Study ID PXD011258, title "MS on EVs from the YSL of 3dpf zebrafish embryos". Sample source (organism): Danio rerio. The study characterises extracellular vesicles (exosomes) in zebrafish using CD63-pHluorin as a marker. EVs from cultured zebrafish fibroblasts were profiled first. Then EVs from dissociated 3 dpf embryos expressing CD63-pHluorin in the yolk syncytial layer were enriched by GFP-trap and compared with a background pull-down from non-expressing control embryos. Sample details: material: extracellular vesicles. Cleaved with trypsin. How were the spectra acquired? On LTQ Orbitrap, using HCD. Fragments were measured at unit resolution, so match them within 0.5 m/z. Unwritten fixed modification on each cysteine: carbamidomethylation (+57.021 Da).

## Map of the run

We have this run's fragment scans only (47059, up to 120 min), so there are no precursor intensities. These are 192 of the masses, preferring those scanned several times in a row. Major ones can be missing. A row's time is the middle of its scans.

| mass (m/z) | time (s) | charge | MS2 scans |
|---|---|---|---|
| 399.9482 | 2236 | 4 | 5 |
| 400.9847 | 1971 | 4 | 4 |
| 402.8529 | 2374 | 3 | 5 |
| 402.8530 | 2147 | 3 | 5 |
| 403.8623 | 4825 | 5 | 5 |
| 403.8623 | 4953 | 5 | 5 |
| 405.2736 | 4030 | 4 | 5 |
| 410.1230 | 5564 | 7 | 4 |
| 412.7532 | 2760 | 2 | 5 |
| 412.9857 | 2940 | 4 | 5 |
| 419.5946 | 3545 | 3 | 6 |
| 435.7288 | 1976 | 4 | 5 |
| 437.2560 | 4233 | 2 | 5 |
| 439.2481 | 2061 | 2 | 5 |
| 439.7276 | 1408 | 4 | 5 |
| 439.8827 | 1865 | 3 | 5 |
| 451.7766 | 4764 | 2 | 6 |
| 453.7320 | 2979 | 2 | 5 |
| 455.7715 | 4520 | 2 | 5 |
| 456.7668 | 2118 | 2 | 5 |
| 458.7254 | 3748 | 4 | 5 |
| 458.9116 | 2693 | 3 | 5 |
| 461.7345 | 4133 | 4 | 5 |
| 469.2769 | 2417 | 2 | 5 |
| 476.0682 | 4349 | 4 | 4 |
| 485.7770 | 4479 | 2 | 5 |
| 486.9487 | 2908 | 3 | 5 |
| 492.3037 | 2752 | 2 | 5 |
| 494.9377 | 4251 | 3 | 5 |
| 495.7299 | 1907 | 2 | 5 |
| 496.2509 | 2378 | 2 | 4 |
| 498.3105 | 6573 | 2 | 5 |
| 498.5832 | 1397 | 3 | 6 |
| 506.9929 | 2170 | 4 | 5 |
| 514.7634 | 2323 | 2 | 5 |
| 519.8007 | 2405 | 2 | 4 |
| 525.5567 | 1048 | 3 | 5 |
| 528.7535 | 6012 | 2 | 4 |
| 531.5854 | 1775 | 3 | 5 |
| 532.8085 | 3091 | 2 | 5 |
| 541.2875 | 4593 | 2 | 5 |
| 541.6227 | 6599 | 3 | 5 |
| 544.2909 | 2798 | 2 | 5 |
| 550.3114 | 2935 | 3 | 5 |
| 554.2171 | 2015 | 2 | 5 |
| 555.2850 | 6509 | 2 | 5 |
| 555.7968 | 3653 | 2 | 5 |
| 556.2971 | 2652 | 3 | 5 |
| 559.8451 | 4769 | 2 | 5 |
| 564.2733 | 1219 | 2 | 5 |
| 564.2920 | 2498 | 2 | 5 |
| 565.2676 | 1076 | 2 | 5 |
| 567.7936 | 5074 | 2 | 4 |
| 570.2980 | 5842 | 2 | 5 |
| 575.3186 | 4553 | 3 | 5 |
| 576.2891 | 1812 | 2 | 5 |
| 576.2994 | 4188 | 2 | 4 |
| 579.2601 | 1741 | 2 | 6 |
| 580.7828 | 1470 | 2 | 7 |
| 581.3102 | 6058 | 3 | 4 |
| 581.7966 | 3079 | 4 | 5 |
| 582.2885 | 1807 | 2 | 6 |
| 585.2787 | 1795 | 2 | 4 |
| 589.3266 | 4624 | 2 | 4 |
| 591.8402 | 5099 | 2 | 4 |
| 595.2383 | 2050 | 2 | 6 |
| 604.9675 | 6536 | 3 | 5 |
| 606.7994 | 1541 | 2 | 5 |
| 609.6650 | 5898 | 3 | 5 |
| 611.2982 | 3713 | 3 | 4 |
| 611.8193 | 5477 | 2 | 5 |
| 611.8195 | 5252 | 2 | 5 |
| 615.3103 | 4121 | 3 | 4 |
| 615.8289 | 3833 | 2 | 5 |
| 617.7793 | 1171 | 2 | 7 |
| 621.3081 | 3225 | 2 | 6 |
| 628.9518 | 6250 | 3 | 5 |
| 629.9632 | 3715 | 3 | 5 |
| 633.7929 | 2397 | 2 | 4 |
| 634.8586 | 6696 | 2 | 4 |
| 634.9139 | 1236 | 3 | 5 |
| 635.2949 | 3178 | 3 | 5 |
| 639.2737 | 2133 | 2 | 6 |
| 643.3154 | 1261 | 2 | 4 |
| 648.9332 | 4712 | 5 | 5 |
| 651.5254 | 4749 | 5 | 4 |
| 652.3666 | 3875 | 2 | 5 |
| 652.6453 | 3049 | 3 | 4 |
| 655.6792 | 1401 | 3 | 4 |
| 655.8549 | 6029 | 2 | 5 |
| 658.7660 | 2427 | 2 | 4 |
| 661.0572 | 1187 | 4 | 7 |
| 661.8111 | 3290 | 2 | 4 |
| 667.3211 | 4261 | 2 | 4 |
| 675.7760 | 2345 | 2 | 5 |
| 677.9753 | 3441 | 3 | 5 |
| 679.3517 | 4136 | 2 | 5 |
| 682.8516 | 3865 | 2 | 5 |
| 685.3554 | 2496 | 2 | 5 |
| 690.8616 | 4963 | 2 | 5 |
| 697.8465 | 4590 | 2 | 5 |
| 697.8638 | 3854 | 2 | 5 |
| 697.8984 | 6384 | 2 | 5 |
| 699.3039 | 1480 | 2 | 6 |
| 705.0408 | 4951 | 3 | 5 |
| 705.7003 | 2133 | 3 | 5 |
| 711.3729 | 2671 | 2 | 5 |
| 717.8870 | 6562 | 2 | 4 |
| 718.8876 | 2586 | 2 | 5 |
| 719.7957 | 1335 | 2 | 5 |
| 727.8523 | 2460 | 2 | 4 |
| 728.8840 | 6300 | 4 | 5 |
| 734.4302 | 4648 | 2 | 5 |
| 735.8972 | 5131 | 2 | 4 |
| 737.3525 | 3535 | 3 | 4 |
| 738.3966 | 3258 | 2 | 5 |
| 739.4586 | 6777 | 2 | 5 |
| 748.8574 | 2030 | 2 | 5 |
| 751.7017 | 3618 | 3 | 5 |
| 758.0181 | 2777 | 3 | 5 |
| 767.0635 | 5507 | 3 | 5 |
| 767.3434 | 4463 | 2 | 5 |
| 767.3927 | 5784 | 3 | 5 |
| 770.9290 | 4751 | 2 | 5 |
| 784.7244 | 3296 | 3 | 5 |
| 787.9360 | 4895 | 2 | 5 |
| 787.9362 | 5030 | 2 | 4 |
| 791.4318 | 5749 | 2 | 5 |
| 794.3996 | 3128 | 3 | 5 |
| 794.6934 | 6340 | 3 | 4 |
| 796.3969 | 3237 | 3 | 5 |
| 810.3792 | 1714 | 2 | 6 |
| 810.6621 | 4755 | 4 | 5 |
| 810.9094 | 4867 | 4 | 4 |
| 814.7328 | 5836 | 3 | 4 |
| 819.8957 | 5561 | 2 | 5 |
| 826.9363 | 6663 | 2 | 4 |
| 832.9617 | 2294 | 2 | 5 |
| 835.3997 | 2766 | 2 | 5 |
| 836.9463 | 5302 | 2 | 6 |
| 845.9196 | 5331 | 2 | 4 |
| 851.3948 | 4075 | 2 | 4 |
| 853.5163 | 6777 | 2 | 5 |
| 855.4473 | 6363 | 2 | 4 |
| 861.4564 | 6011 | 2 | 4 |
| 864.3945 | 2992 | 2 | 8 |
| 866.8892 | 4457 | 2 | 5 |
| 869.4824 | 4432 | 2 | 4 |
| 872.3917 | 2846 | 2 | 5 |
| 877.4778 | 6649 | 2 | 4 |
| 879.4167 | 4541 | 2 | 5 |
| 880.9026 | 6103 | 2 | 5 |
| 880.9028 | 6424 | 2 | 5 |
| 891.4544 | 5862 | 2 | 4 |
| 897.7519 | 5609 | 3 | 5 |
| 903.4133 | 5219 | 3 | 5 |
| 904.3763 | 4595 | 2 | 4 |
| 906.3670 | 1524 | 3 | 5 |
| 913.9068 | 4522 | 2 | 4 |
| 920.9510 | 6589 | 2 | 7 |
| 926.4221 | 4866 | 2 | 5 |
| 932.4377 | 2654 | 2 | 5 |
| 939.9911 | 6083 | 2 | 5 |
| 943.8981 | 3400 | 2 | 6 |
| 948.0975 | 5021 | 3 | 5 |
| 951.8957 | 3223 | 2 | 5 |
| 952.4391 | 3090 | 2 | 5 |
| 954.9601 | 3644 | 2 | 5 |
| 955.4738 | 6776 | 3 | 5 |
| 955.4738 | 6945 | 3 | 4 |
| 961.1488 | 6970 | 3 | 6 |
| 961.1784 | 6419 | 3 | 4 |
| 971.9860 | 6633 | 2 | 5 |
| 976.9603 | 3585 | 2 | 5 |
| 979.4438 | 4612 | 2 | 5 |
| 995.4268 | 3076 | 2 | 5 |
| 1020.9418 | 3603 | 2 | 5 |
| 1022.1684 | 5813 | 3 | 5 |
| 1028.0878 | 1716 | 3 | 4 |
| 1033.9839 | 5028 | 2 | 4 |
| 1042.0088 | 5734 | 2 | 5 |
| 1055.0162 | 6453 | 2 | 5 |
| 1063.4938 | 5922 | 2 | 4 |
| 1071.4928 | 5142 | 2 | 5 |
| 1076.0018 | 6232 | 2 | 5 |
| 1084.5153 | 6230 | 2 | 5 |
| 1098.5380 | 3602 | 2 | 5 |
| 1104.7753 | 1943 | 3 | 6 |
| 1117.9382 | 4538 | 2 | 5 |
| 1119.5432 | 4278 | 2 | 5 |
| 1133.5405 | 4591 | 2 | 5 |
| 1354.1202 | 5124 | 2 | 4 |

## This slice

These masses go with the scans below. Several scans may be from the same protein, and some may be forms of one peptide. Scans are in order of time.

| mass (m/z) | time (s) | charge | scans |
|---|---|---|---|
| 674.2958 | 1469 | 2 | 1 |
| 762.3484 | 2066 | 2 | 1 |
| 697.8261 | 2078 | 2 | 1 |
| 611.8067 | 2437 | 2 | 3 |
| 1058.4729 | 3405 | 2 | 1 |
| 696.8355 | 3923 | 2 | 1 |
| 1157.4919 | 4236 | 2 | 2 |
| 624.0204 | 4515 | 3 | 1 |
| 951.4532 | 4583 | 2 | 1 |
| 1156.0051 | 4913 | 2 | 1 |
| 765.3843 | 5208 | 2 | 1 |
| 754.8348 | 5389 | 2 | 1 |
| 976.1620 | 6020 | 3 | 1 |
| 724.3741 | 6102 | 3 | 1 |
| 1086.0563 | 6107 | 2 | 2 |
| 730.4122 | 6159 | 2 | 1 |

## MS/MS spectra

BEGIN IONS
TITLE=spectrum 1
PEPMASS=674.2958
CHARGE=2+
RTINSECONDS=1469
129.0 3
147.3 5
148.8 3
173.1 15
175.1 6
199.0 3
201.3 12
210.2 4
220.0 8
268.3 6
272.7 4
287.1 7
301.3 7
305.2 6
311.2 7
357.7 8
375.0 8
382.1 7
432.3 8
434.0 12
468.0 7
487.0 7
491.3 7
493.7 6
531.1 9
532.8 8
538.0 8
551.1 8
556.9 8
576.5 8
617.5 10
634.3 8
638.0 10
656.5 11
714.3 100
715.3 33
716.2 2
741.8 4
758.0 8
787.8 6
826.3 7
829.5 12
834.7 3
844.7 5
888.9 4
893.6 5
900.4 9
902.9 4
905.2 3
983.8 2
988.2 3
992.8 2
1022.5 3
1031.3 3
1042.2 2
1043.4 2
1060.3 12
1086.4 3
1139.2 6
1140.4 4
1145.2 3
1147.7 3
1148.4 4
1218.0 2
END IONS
Possible identities: {"SLSCADPPESER": "99%"}
Source protein: VPS35 endosomal protein-sorting factor-like (vps35l, A4VCH4)
Explained peaks:
y6 714.3
y6 isotope 715.3
a2 173.1
y9 1060.3
y7 829.5
b2 201.3
y5 617.5
y9++ 531.1
y8 900.4
b6 634.3
y6++ 357.7
y2-NH3 287.1
a5 491.3
y1 175.1
y10 1147.7
y9-NH3 1043.4

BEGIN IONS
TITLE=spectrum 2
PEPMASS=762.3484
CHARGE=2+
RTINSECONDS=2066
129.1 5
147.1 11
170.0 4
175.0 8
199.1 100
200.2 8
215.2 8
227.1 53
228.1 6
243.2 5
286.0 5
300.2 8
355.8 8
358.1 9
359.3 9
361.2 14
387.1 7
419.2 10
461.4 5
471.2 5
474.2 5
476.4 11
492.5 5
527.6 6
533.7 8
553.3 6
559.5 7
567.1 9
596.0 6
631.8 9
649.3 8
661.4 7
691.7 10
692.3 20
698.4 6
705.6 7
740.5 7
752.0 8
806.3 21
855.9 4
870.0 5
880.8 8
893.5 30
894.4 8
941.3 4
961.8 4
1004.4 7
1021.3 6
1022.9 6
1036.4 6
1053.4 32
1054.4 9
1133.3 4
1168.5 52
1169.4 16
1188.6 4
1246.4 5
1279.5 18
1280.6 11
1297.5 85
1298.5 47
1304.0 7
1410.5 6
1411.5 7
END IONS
Possible identities: {"IIEDCSNSEDTIK": "99%"}
Source protein: ubiquitinyl hydrolase 1 (usp9, A0A8M2BF50)
Explained peaks:
a2 199.1
y11 1297.5
b2 227.1
y10 1168.5
y11 isotope 1298.5
y9 1053.4
y8 893.5
y7 806.3
y6 692.3
y11-H2O 1279.5
y10 isotope 1169.4
y3 361.2
y1 147.1
y4 476.4
y11-H2O isotope 1280.6
y9 isotope 1054.4
y11++ 649.3
y8 isotope 894.4
y9-NH3 1036.4
y12 1410.5
y1-H2O 129.1
b11-H2O 1246.4
y2-NH3 243.2
b4 471.2

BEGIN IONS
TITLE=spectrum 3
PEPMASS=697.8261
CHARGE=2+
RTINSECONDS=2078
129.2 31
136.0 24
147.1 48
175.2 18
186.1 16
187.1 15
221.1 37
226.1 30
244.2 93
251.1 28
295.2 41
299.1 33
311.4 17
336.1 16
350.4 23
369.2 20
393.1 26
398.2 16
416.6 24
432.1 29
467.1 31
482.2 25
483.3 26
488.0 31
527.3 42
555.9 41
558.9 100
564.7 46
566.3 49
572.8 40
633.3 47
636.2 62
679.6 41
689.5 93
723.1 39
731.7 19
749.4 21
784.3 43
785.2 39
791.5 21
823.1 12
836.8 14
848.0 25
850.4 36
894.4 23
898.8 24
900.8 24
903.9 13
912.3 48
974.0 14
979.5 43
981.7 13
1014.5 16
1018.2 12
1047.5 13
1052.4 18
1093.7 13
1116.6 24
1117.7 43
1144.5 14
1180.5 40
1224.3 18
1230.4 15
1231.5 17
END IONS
Possible identities: {"VDSNETLYGGDPK": "99%"}
Source protein: VPS35 endosomal protein-sorting factor-like (vps35l, A4VCH4)
Explained peaks:
y2 244.2
y6 636.2
y1 147.1
y9 979.5
b5-H2O 527.3
y11 1180.5
y8 850.4
y1-H2O 129.2
y2-H2O 226.1
Y immonium 136.0
a8 894.4
y7 749.4
b12-NH3 1231.5
b4-H2O or y4-H2O 398.2
y10 1093.7

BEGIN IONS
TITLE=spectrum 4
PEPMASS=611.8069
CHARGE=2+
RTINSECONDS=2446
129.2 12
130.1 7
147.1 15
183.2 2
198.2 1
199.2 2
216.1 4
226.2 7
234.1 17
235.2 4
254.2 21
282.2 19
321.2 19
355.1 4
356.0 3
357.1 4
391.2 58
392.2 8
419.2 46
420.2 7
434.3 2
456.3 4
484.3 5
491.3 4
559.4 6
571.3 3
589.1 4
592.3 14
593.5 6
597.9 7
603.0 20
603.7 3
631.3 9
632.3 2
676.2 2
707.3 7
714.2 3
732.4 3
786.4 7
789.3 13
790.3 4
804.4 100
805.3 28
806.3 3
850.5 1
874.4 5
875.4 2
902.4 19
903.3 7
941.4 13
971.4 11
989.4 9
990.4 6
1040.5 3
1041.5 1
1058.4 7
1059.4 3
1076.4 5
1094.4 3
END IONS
Possible identities: {"DFRDPLTGSSK": "75%", "DFRPDLTGSSK": "20%"}
Two adjacent residues could be the other way round.
Source protein: Cadherin-related family member 5 isoform X4 (cdhr5-rs, A0A8M9Q6C0), if the peptide is right
Explained peaks under the best match:
y8 804.4
a3 391.2
b3 419.2
y8 isotope 805.3
precursor-H2O++ 603.0
b8 902.4
y3 321.2
y2 234.1
y1 147.1
y6 592.3
y1-H2O 129.2
b9-H2O 971.4
b5 631.3
b9 989.4
y8-H2O 786.4
b3 isotope 420.2
b8 isotope 903.3
y6 isotope 593.5
b9 isotope 990.4
b10 1076.4
y2-H2O 216.1
b5 isotope 632.3

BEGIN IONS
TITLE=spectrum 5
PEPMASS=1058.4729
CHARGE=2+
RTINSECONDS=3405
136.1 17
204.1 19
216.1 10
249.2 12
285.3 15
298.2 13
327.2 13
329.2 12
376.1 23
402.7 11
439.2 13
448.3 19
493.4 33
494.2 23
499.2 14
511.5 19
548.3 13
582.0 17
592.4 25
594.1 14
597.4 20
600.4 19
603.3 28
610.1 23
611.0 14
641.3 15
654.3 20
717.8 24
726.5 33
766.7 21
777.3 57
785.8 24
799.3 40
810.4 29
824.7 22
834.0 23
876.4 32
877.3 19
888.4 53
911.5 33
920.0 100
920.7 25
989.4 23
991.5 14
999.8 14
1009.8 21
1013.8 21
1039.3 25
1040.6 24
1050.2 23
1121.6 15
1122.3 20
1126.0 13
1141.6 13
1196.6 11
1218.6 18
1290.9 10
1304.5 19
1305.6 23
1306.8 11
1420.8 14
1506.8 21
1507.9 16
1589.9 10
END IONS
Possible identities: {"TNCYASNSQTLVANVCEGK": "99%"}
Source protein: L-rhamnose-binding lectin CSL3 (si:dkeyp-46h3.6, A3KQ75)
Explained peaks:
y7 777.3
y4 493.4
y8 876.4
y5 592.4
y11++ or b5 610.1
y12 1305.6
b3 376.1
y9 989.4
y14 1506.8
y8 isotope 877.3
y2 204.1
y11 1218.6
Y immonium 136.1
y14 isotope 1507.9
y12 isotope 1306.8
b2 216.1

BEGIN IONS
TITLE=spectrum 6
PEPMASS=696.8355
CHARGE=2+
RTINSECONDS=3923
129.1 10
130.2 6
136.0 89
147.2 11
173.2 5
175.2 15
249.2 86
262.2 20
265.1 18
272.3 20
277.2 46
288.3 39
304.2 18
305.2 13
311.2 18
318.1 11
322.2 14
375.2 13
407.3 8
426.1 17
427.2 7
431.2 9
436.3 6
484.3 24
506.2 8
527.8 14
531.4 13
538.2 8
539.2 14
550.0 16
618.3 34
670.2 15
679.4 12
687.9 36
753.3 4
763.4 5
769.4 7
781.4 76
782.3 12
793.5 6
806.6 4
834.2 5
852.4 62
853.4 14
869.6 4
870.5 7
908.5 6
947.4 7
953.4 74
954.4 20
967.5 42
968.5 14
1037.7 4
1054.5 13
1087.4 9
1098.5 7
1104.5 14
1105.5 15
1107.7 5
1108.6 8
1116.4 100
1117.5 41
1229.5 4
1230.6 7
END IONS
Possible identities: {"YLYTAYSCVPR": "99%"}
Source protein: L-rhamnose-binding lectin CSL3 (si:dkeyp-46h3.6, A3KQ75)
Explained peaks:
y9 1116.4
a2 249.2
y6 781.4
y8 953.4
y7 852.4
b2 277.2
y9 isotope 1117.5
precursor-H2O++ 687.9
y5 618.3
y2 272.3
y8 isotope 954.4
y9-H2O++ 550.0
y1 175.2
y7 isotope 853.4
y4 531.4
y6 isotope 782.3
y9-H2O 1098.5
y6-H2O 763.4
y10 1229.5

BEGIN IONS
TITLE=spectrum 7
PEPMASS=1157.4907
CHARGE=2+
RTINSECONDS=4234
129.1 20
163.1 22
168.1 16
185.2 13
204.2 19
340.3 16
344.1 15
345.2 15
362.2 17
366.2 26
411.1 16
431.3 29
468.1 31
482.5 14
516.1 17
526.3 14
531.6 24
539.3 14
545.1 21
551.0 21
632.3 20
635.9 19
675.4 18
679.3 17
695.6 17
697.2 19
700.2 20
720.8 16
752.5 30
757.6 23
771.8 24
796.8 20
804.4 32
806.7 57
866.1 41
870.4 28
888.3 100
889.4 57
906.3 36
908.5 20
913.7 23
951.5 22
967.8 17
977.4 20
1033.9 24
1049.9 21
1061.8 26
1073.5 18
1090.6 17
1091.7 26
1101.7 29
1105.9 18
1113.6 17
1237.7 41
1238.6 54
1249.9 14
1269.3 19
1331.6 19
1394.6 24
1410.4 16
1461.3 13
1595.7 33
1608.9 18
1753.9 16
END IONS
Possible identities: {"NSCSISASNGVFSDPCYGTYK": "90%"}
Source protein: L-rhamnose-binding lectin CSL3 (si:dkeyp-46h3.6, A3KQ75)
Explained peaks:
y7 888.3
y7 isotope 889.4
y10 1237.7
y4 468.1
b5-NH3 545.1
y1-H2O 129.1
b6-NH3 632.3
y12++ 697.2
y9 1090.6
b3 362.2
y3 411.1
b3-H2O 344.1
b2-NH3 185.2

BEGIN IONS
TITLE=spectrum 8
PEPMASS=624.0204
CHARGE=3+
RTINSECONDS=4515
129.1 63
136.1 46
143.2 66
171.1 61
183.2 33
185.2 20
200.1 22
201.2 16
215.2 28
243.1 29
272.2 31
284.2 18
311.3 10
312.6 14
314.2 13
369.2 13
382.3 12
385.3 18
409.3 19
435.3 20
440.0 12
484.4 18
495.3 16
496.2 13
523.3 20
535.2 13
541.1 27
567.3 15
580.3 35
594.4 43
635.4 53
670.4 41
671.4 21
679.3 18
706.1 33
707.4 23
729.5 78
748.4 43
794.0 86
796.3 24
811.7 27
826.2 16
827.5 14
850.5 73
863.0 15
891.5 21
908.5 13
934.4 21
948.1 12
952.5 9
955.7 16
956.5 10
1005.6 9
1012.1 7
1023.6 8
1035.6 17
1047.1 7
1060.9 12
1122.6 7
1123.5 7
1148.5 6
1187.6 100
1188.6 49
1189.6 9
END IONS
Possible identities: {"AVIEAAKPGVSVLSLCQK": "99%"}
Source protein: Novel protein similar to human proliferation-associated 2G4 protein (PA2G4) (pa2g4a, Q8AW82)
Explained peaks:
y11 1187.6
y15++ 794.0
y14++ 729.5
y16++ 850.5
a2 143.2
y1-H2O 129.1
b2 171.1
y5 635.4
y11 isotope 1188.6
y6 748.4
y11++ 594.4
y8 934.4
y3 435.3
b5 484.4
b3 284.2
a4 385.3
b17++ 863.0
b11-H2O 1005.6
b11 1023.6
b12 1122.6

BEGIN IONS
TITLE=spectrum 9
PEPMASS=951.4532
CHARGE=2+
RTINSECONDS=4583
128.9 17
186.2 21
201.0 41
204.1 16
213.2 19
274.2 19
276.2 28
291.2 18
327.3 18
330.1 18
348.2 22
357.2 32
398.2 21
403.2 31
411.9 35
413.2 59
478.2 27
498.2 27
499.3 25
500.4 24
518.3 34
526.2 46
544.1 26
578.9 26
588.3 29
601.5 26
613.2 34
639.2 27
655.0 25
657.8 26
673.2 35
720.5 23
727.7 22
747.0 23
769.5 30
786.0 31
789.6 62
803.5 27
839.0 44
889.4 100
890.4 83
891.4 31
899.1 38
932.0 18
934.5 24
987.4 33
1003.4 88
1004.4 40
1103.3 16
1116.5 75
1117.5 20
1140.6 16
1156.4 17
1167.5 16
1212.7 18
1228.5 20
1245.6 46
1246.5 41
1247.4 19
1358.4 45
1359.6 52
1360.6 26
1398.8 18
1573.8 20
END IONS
Possible identities: {"AEETILELNPAENTDDK": "99%"}
Source protein: Hypoxia up-regulated protein 1 (hyou1, Q7ZUW2)
Explained peaks:
y8 889.4
y9 1003.4
y10 1116.5
b4-H2O 413.2
y11 1245.6
b5-H2O 526.2
y12 1358.4
b2 201.0
y11 isotope 1246.5
y9 isotope 1004.4
a4 403.2
y4 478.2
b6-H2O 639.2
y11-NH3 1228.5
y10 isotope 1117.5
b3 330.1

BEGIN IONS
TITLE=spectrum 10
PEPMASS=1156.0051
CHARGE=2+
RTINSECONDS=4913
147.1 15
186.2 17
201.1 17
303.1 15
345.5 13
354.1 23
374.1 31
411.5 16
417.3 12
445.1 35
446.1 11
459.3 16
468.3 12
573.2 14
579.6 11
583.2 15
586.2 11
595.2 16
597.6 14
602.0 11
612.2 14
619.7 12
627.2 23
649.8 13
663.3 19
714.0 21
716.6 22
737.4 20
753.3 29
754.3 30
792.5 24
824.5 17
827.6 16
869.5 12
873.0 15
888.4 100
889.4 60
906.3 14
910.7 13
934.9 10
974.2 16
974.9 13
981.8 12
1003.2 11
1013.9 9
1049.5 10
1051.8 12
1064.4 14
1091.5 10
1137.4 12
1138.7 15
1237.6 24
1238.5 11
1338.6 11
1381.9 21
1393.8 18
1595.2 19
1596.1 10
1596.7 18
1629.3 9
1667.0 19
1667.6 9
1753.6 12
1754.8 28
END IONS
Possible identities: {"NVCAISASN[+0.9840]GVFSDPCYGTYK": "55%"}
Source protein: a variant or close relative of L-rhamnose-binding lectin CSL3 (si:dkeyp-46h3.6, A3KQ75), if the peptide is right
Explained peaks:
y7 888.4
y7 isotope 889.4
b4 445.1
b3 374.1
y10 1237.6
b6-H2O 627.2
b7 716.6
y15 1667.0
y12 1393.8
a2 186.2
y3 411.5
y1 147.1
y4 468.3
y16 1753.6
a4 417.3
b4 isotope 446.1
y10 isotope 1238.5
y19++ 1049.5

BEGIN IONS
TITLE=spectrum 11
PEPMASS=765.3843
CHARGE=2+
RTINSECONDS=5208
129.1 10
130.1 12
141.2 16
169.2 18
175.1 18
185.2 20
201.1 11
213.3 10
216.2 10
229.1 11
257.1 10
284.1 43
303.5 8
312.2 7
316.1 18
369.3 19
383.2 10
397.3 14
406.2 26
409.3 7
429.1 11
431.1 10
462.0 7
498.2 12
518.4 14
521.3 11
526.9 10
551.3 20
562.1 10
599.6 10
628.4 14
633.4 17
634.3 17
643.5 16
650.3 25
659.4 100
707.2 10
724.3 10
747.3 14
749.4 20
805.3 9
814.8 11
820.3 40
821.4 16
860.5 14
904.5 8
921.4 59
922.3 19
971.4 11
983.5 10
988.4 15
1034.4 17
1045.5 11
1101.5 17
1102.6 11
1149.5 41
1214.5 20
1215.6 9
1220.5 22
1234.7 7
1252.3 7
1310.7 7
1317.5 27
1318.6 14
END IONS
Possible identities: {"VLPADLTADLDACR": "99%"}
Source protein: Trifunctional purine biosynthetic protein adenosine-3 isoform X1 (gart, A0AC58JEW7)
Explained peaks:
y12++ 659.4
y8 921.4
y10 1149.5
y7 820.3
y12 1317.5
y3 406.2
y11 1220.5
y6 749.4
a2 185.2
y8 isotope 922.3
y1 175.1
y9 1034.4
y5 634.3
y7 isotope 821.4
y12 isotope 1318.6
y4 521.3

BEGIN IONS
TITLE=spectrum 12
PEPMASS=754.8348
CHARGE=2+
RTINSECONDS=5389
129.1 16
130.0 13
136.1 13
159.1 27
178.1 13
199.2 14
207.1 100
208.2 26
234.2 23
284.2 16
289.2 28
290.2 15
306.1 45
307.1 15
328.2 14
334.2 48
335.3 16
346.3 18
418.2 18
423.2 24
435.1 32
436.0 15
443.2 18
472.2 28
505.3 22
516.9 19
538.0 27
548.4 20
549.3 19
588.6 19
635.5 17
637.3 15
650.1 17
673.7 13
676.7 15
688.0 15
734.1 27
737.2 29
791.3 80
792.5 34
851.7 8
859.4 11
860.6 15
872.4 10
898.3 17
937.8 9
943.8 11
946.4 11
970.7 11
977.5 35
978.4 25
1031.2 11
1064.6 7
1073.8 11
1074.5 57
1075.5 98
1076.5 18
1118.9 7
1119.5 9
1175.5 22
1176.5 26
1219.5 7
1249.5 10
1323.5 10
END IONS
Possible identities: {"WFTPWGPDQCSK": "99%"}
Source protein: G protein-coupled receptor 177 (wls, Q7T357)
Explained peaks:
y7 791.3
y9 1074.5
b2 334.2
a2 306.1
y8 977.5
y7 isotope 792.5
b3 435.1
y6 734.1
y9++ 538.0
y8 isotope 978.4
y2 234.2
y10 1175.5
y1-H2O 129.1
y5 637.3
b7 872.4

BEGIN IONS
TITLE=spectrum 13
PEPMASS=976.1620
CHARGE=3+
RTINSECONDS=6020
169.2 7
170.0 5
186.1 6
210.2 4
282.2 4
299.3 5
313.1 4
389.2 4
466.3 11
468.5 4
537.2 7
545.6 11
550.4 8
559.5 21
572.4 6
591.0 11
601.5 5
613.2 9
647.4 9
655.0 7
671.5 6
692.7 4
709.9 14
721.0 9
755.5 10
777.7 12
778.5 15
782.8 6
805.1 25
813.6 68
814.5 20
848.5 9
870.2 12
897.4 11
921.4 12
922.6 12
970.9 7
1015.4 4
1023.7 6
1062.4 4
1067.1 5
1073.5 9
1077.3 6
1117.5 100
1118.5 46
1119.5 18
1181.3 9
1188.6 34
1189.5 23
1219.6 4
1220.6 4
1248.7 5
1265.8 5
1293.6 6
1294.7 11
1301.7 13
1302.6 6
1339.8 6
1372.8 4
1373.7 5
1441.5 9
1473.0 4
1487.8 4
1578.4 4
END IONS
Possible identities: {"RPVLPQNTNCIFNALAPVSQSCNGLR": "90%"}
Source protein: L-rhamnose-binding lectin CSL3 (si:dkeyp-46h3.6, A3KQ75)
Explained peaks:
y10 1117.5
b14++ 813.6
y11 1188.6
y11 isotope 1189.5
y10++ 559.5
y12 1301.7
b15++ 870.2
y8 921.4
b13++ 777.7
b4 466.3
b10++ 591.0
b12++ 721.0
b11++ 647.4
y12 isotope 1302.6
b11 1293.6
y13 1372.8
b5++ 282.2

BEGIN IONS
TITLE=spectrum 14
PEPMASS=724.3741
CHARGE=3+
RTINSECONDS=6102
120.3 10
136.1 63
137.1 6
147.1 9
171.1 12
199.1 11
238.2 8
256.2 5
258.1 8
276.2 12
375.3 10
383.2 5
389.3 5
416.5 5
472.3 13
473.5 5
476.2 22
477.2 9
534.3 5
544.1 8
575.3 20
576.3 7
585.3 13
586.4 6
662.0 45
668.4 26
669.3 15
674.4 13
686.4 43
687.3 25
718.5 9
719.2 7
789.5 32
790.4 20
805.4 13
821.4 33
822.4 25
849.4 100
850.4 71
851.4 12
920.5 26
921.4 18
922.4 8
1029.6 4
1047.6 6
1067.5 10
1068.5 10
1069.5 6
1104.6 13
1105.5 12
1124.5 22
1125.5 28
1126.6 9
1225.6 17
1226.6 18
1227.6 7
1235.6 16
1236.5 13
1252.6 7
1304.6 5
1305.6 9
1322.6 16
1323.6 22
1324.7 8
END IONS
Possible identities: {"VRTDITYPTGFMDVVSIEK": "99%"}
Source protein: Small ribosomal subunit protein eS4 (rps4x, Q642H9)
Explained peaks:
b7 849.4
Y immonium 136.1
y12++ 662.0
b6 686.4
y7 789.5
b6-H2O 668.4
y8 920.5
b6 isotope 687.3
y4 476.2
y10 1124.5
y5 575.3
y7 isotope 790.4
y8 isotope 921.4
y11 1225.6
y12 1322.6
b5 585.3
b4 472.3
y6 674.4
b10 1104.6
y2 276.2
y9 1067.5
y1 147.1
precursor-H2O+++ 718.5
y12-NH3 1305.6
y4 isotope 477.2
b2-H2O 238.2
y2-H2O 258.1
y5 isotope 576.3
b9 1047.6
b5 isotope 586.4
b2 256.2
y12-H2O 1304.6
y9++ 534.3
y3 389.3
b9-H2O 1029.6

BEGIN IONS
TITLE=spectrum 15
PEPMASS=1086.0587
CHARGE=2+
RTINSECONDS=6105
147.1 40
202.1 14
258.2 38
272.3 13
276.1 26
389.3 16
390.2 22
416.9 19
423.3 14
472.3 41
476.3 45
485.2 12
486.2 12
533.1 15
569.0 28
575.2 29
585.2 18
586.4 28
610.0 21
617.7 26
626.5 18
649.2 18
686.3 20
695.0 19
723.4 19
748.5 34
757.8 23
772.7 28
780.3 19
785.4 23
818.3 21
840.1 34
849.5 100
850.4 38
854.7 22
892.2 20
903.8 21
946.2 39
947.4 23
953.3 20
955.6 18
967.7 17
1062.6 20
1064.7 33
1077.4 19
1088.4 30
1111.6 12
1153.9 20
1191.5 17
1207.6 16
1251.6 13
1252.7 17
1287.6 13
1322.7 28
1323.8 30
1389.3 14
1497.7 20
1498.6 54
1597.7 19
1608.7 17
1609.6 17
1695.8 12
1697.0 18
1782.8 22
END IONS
Same neutral mass as scan 14, in a different charge state and at about the same time. The peaks in common include scan 14's b6, b7, y1, y2, y3, y4, y5 and y12.
Possible identities: {"VRTDITYPTGFMDVVSIEK": "99%"}
Source protein: Small ribosomal subunit protein eS4 (rps4x, Q642H9)
Explained peaks:
b7 849.5
y4 476.3
b4 472.3
y1 147.1
b7 isotope 850.4
y5 575.2
y12 1322.7
y2 276.1
b16 1782.8
b13 1497.7
b16++ 892.2
b6 686.3
b11++ 626.5
y3 389.3
y11-H2O 1207.6
b11 1251.6
b15 1695.8

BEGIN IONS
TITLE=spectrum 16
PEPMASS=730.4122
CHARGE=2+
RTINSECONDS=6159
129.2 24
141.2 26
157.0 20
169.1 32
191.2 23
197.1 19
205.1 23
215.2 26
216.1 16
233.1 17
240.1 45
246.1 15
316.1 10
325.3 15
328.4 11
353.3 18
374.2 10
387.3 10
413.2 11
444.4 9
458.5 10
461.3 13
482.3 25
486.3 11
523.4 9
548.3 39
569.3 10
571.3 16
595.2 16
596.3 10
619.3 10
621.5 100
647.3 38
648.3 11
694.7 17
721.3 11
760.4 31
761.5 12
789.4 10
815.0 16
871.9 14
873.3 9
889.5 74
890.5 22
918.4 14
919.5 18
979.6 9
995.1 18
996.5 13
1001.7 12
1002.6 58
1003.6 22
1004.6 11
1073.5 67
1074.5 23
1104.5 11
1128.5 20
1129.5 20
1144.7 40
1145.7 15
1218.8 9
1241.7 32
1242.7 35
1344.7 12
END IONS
Possible identities: {"AFPAALELVSSGAVK": "99%"}
Source protein: Trifunctional purine biosynthetic protein adenosine-3 isoform X1 (gart, A0AC58JEW7)
Explained peaks:
y13++ 621.5
y9 889.5
y11 1073.5
y10 1002.6
y12 1144.7
y6 548.3
y7 647.3
y13 1241.7
y8 760.4
y1-H2O 129.2
a2 191.2
y11 isotope 1074.5
y10 isotope 1003.6
y9 isotope 890.5
b6 571.3
y12 isotope 1145.7
y2 246.1
y5 461.3
y8 isotope 761.5
y7 isotope 648.3
precursor-H2O++ 721.3
y4 374.2
b4 387.3
b3 316.1

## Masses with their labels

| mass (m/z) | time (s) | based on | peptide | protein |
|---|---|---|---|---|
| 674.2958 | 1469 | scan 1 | SLSCADPPESER | vps35l |
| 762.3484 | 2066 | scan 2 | IIEDCSNSEDTIK | usp9 |
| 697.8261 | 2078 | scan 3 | VDSNETLYGGDPK | vps35l |
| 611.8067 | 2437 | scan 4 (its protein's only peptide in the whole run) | DFRDPLTGSSK (uncertain) | cdhr5-rs, if the peptide is right (rests on one peptide) |
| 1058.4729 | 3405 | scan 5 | TNCYASNSQTLVANVCEGK | si:dkeyp-46h3.6 |
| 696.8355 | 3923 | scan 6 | YLYTAYSCVPR | si:dkeyp-46h3.6 |
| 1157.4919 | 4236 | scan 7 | NSCSISASNGVFSDPCYGTYK | si:dkeyp-46h3.6 |
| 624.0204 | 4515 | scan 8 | AVIEAAKPGVSVLSLCQK | pa2g4a |
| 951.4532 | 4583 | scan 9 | AEETILELNPAENTDDK | hyou1 |
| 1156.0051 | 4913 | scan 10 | NVCAISASN[+0.9840]GVFSDPCYGTYK (uncertain) | a variant or close relative of si:dkeyp-46h3.6, if the peptide is right |
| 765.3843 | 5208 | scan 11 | VLPADLTADLDACR | gart |
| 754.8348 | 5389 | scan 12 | WFTPWGPDQCSK | wls |
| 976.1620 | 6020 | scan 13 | RPVLPQNTNCIFNALAPVSQSCNGLR | si:dkeyp-46h3.6 |
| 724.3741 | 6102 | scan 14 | VRTDITYPTGFMDVVSIEK | rps4x |
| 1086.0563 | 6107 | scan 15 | VRTDITYPTGFMDVVSIEK | rps4x |
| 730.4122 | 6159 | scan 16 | AFPAALELVSSGAVK | gart |

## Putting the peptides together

- Scans 1 and 3: 2 peptides of VPS35 endosomal protein-sorting factor-like (vps35l, A4VCH4). These scans cover residues 471-482 and 843-855 of its 963 residues.
- Scans 5, 6, 7 and 13: 4 peptides of L-rhamnose-binding lectin CSL3 (si:dkeyp-46h3.6, A3KQ75). These scans cover residues 74-99 and 180-230 of its 234 residues. Scan 10 may belong here too.
- Scans 11 and 16: 2 peptides of Trifunctional purine biosynthetic protein adenosine-3 isoform X1 (gart, A0AC58JEW7). These scans cover residues 694-707 and 988-1002 of its 1017 residues.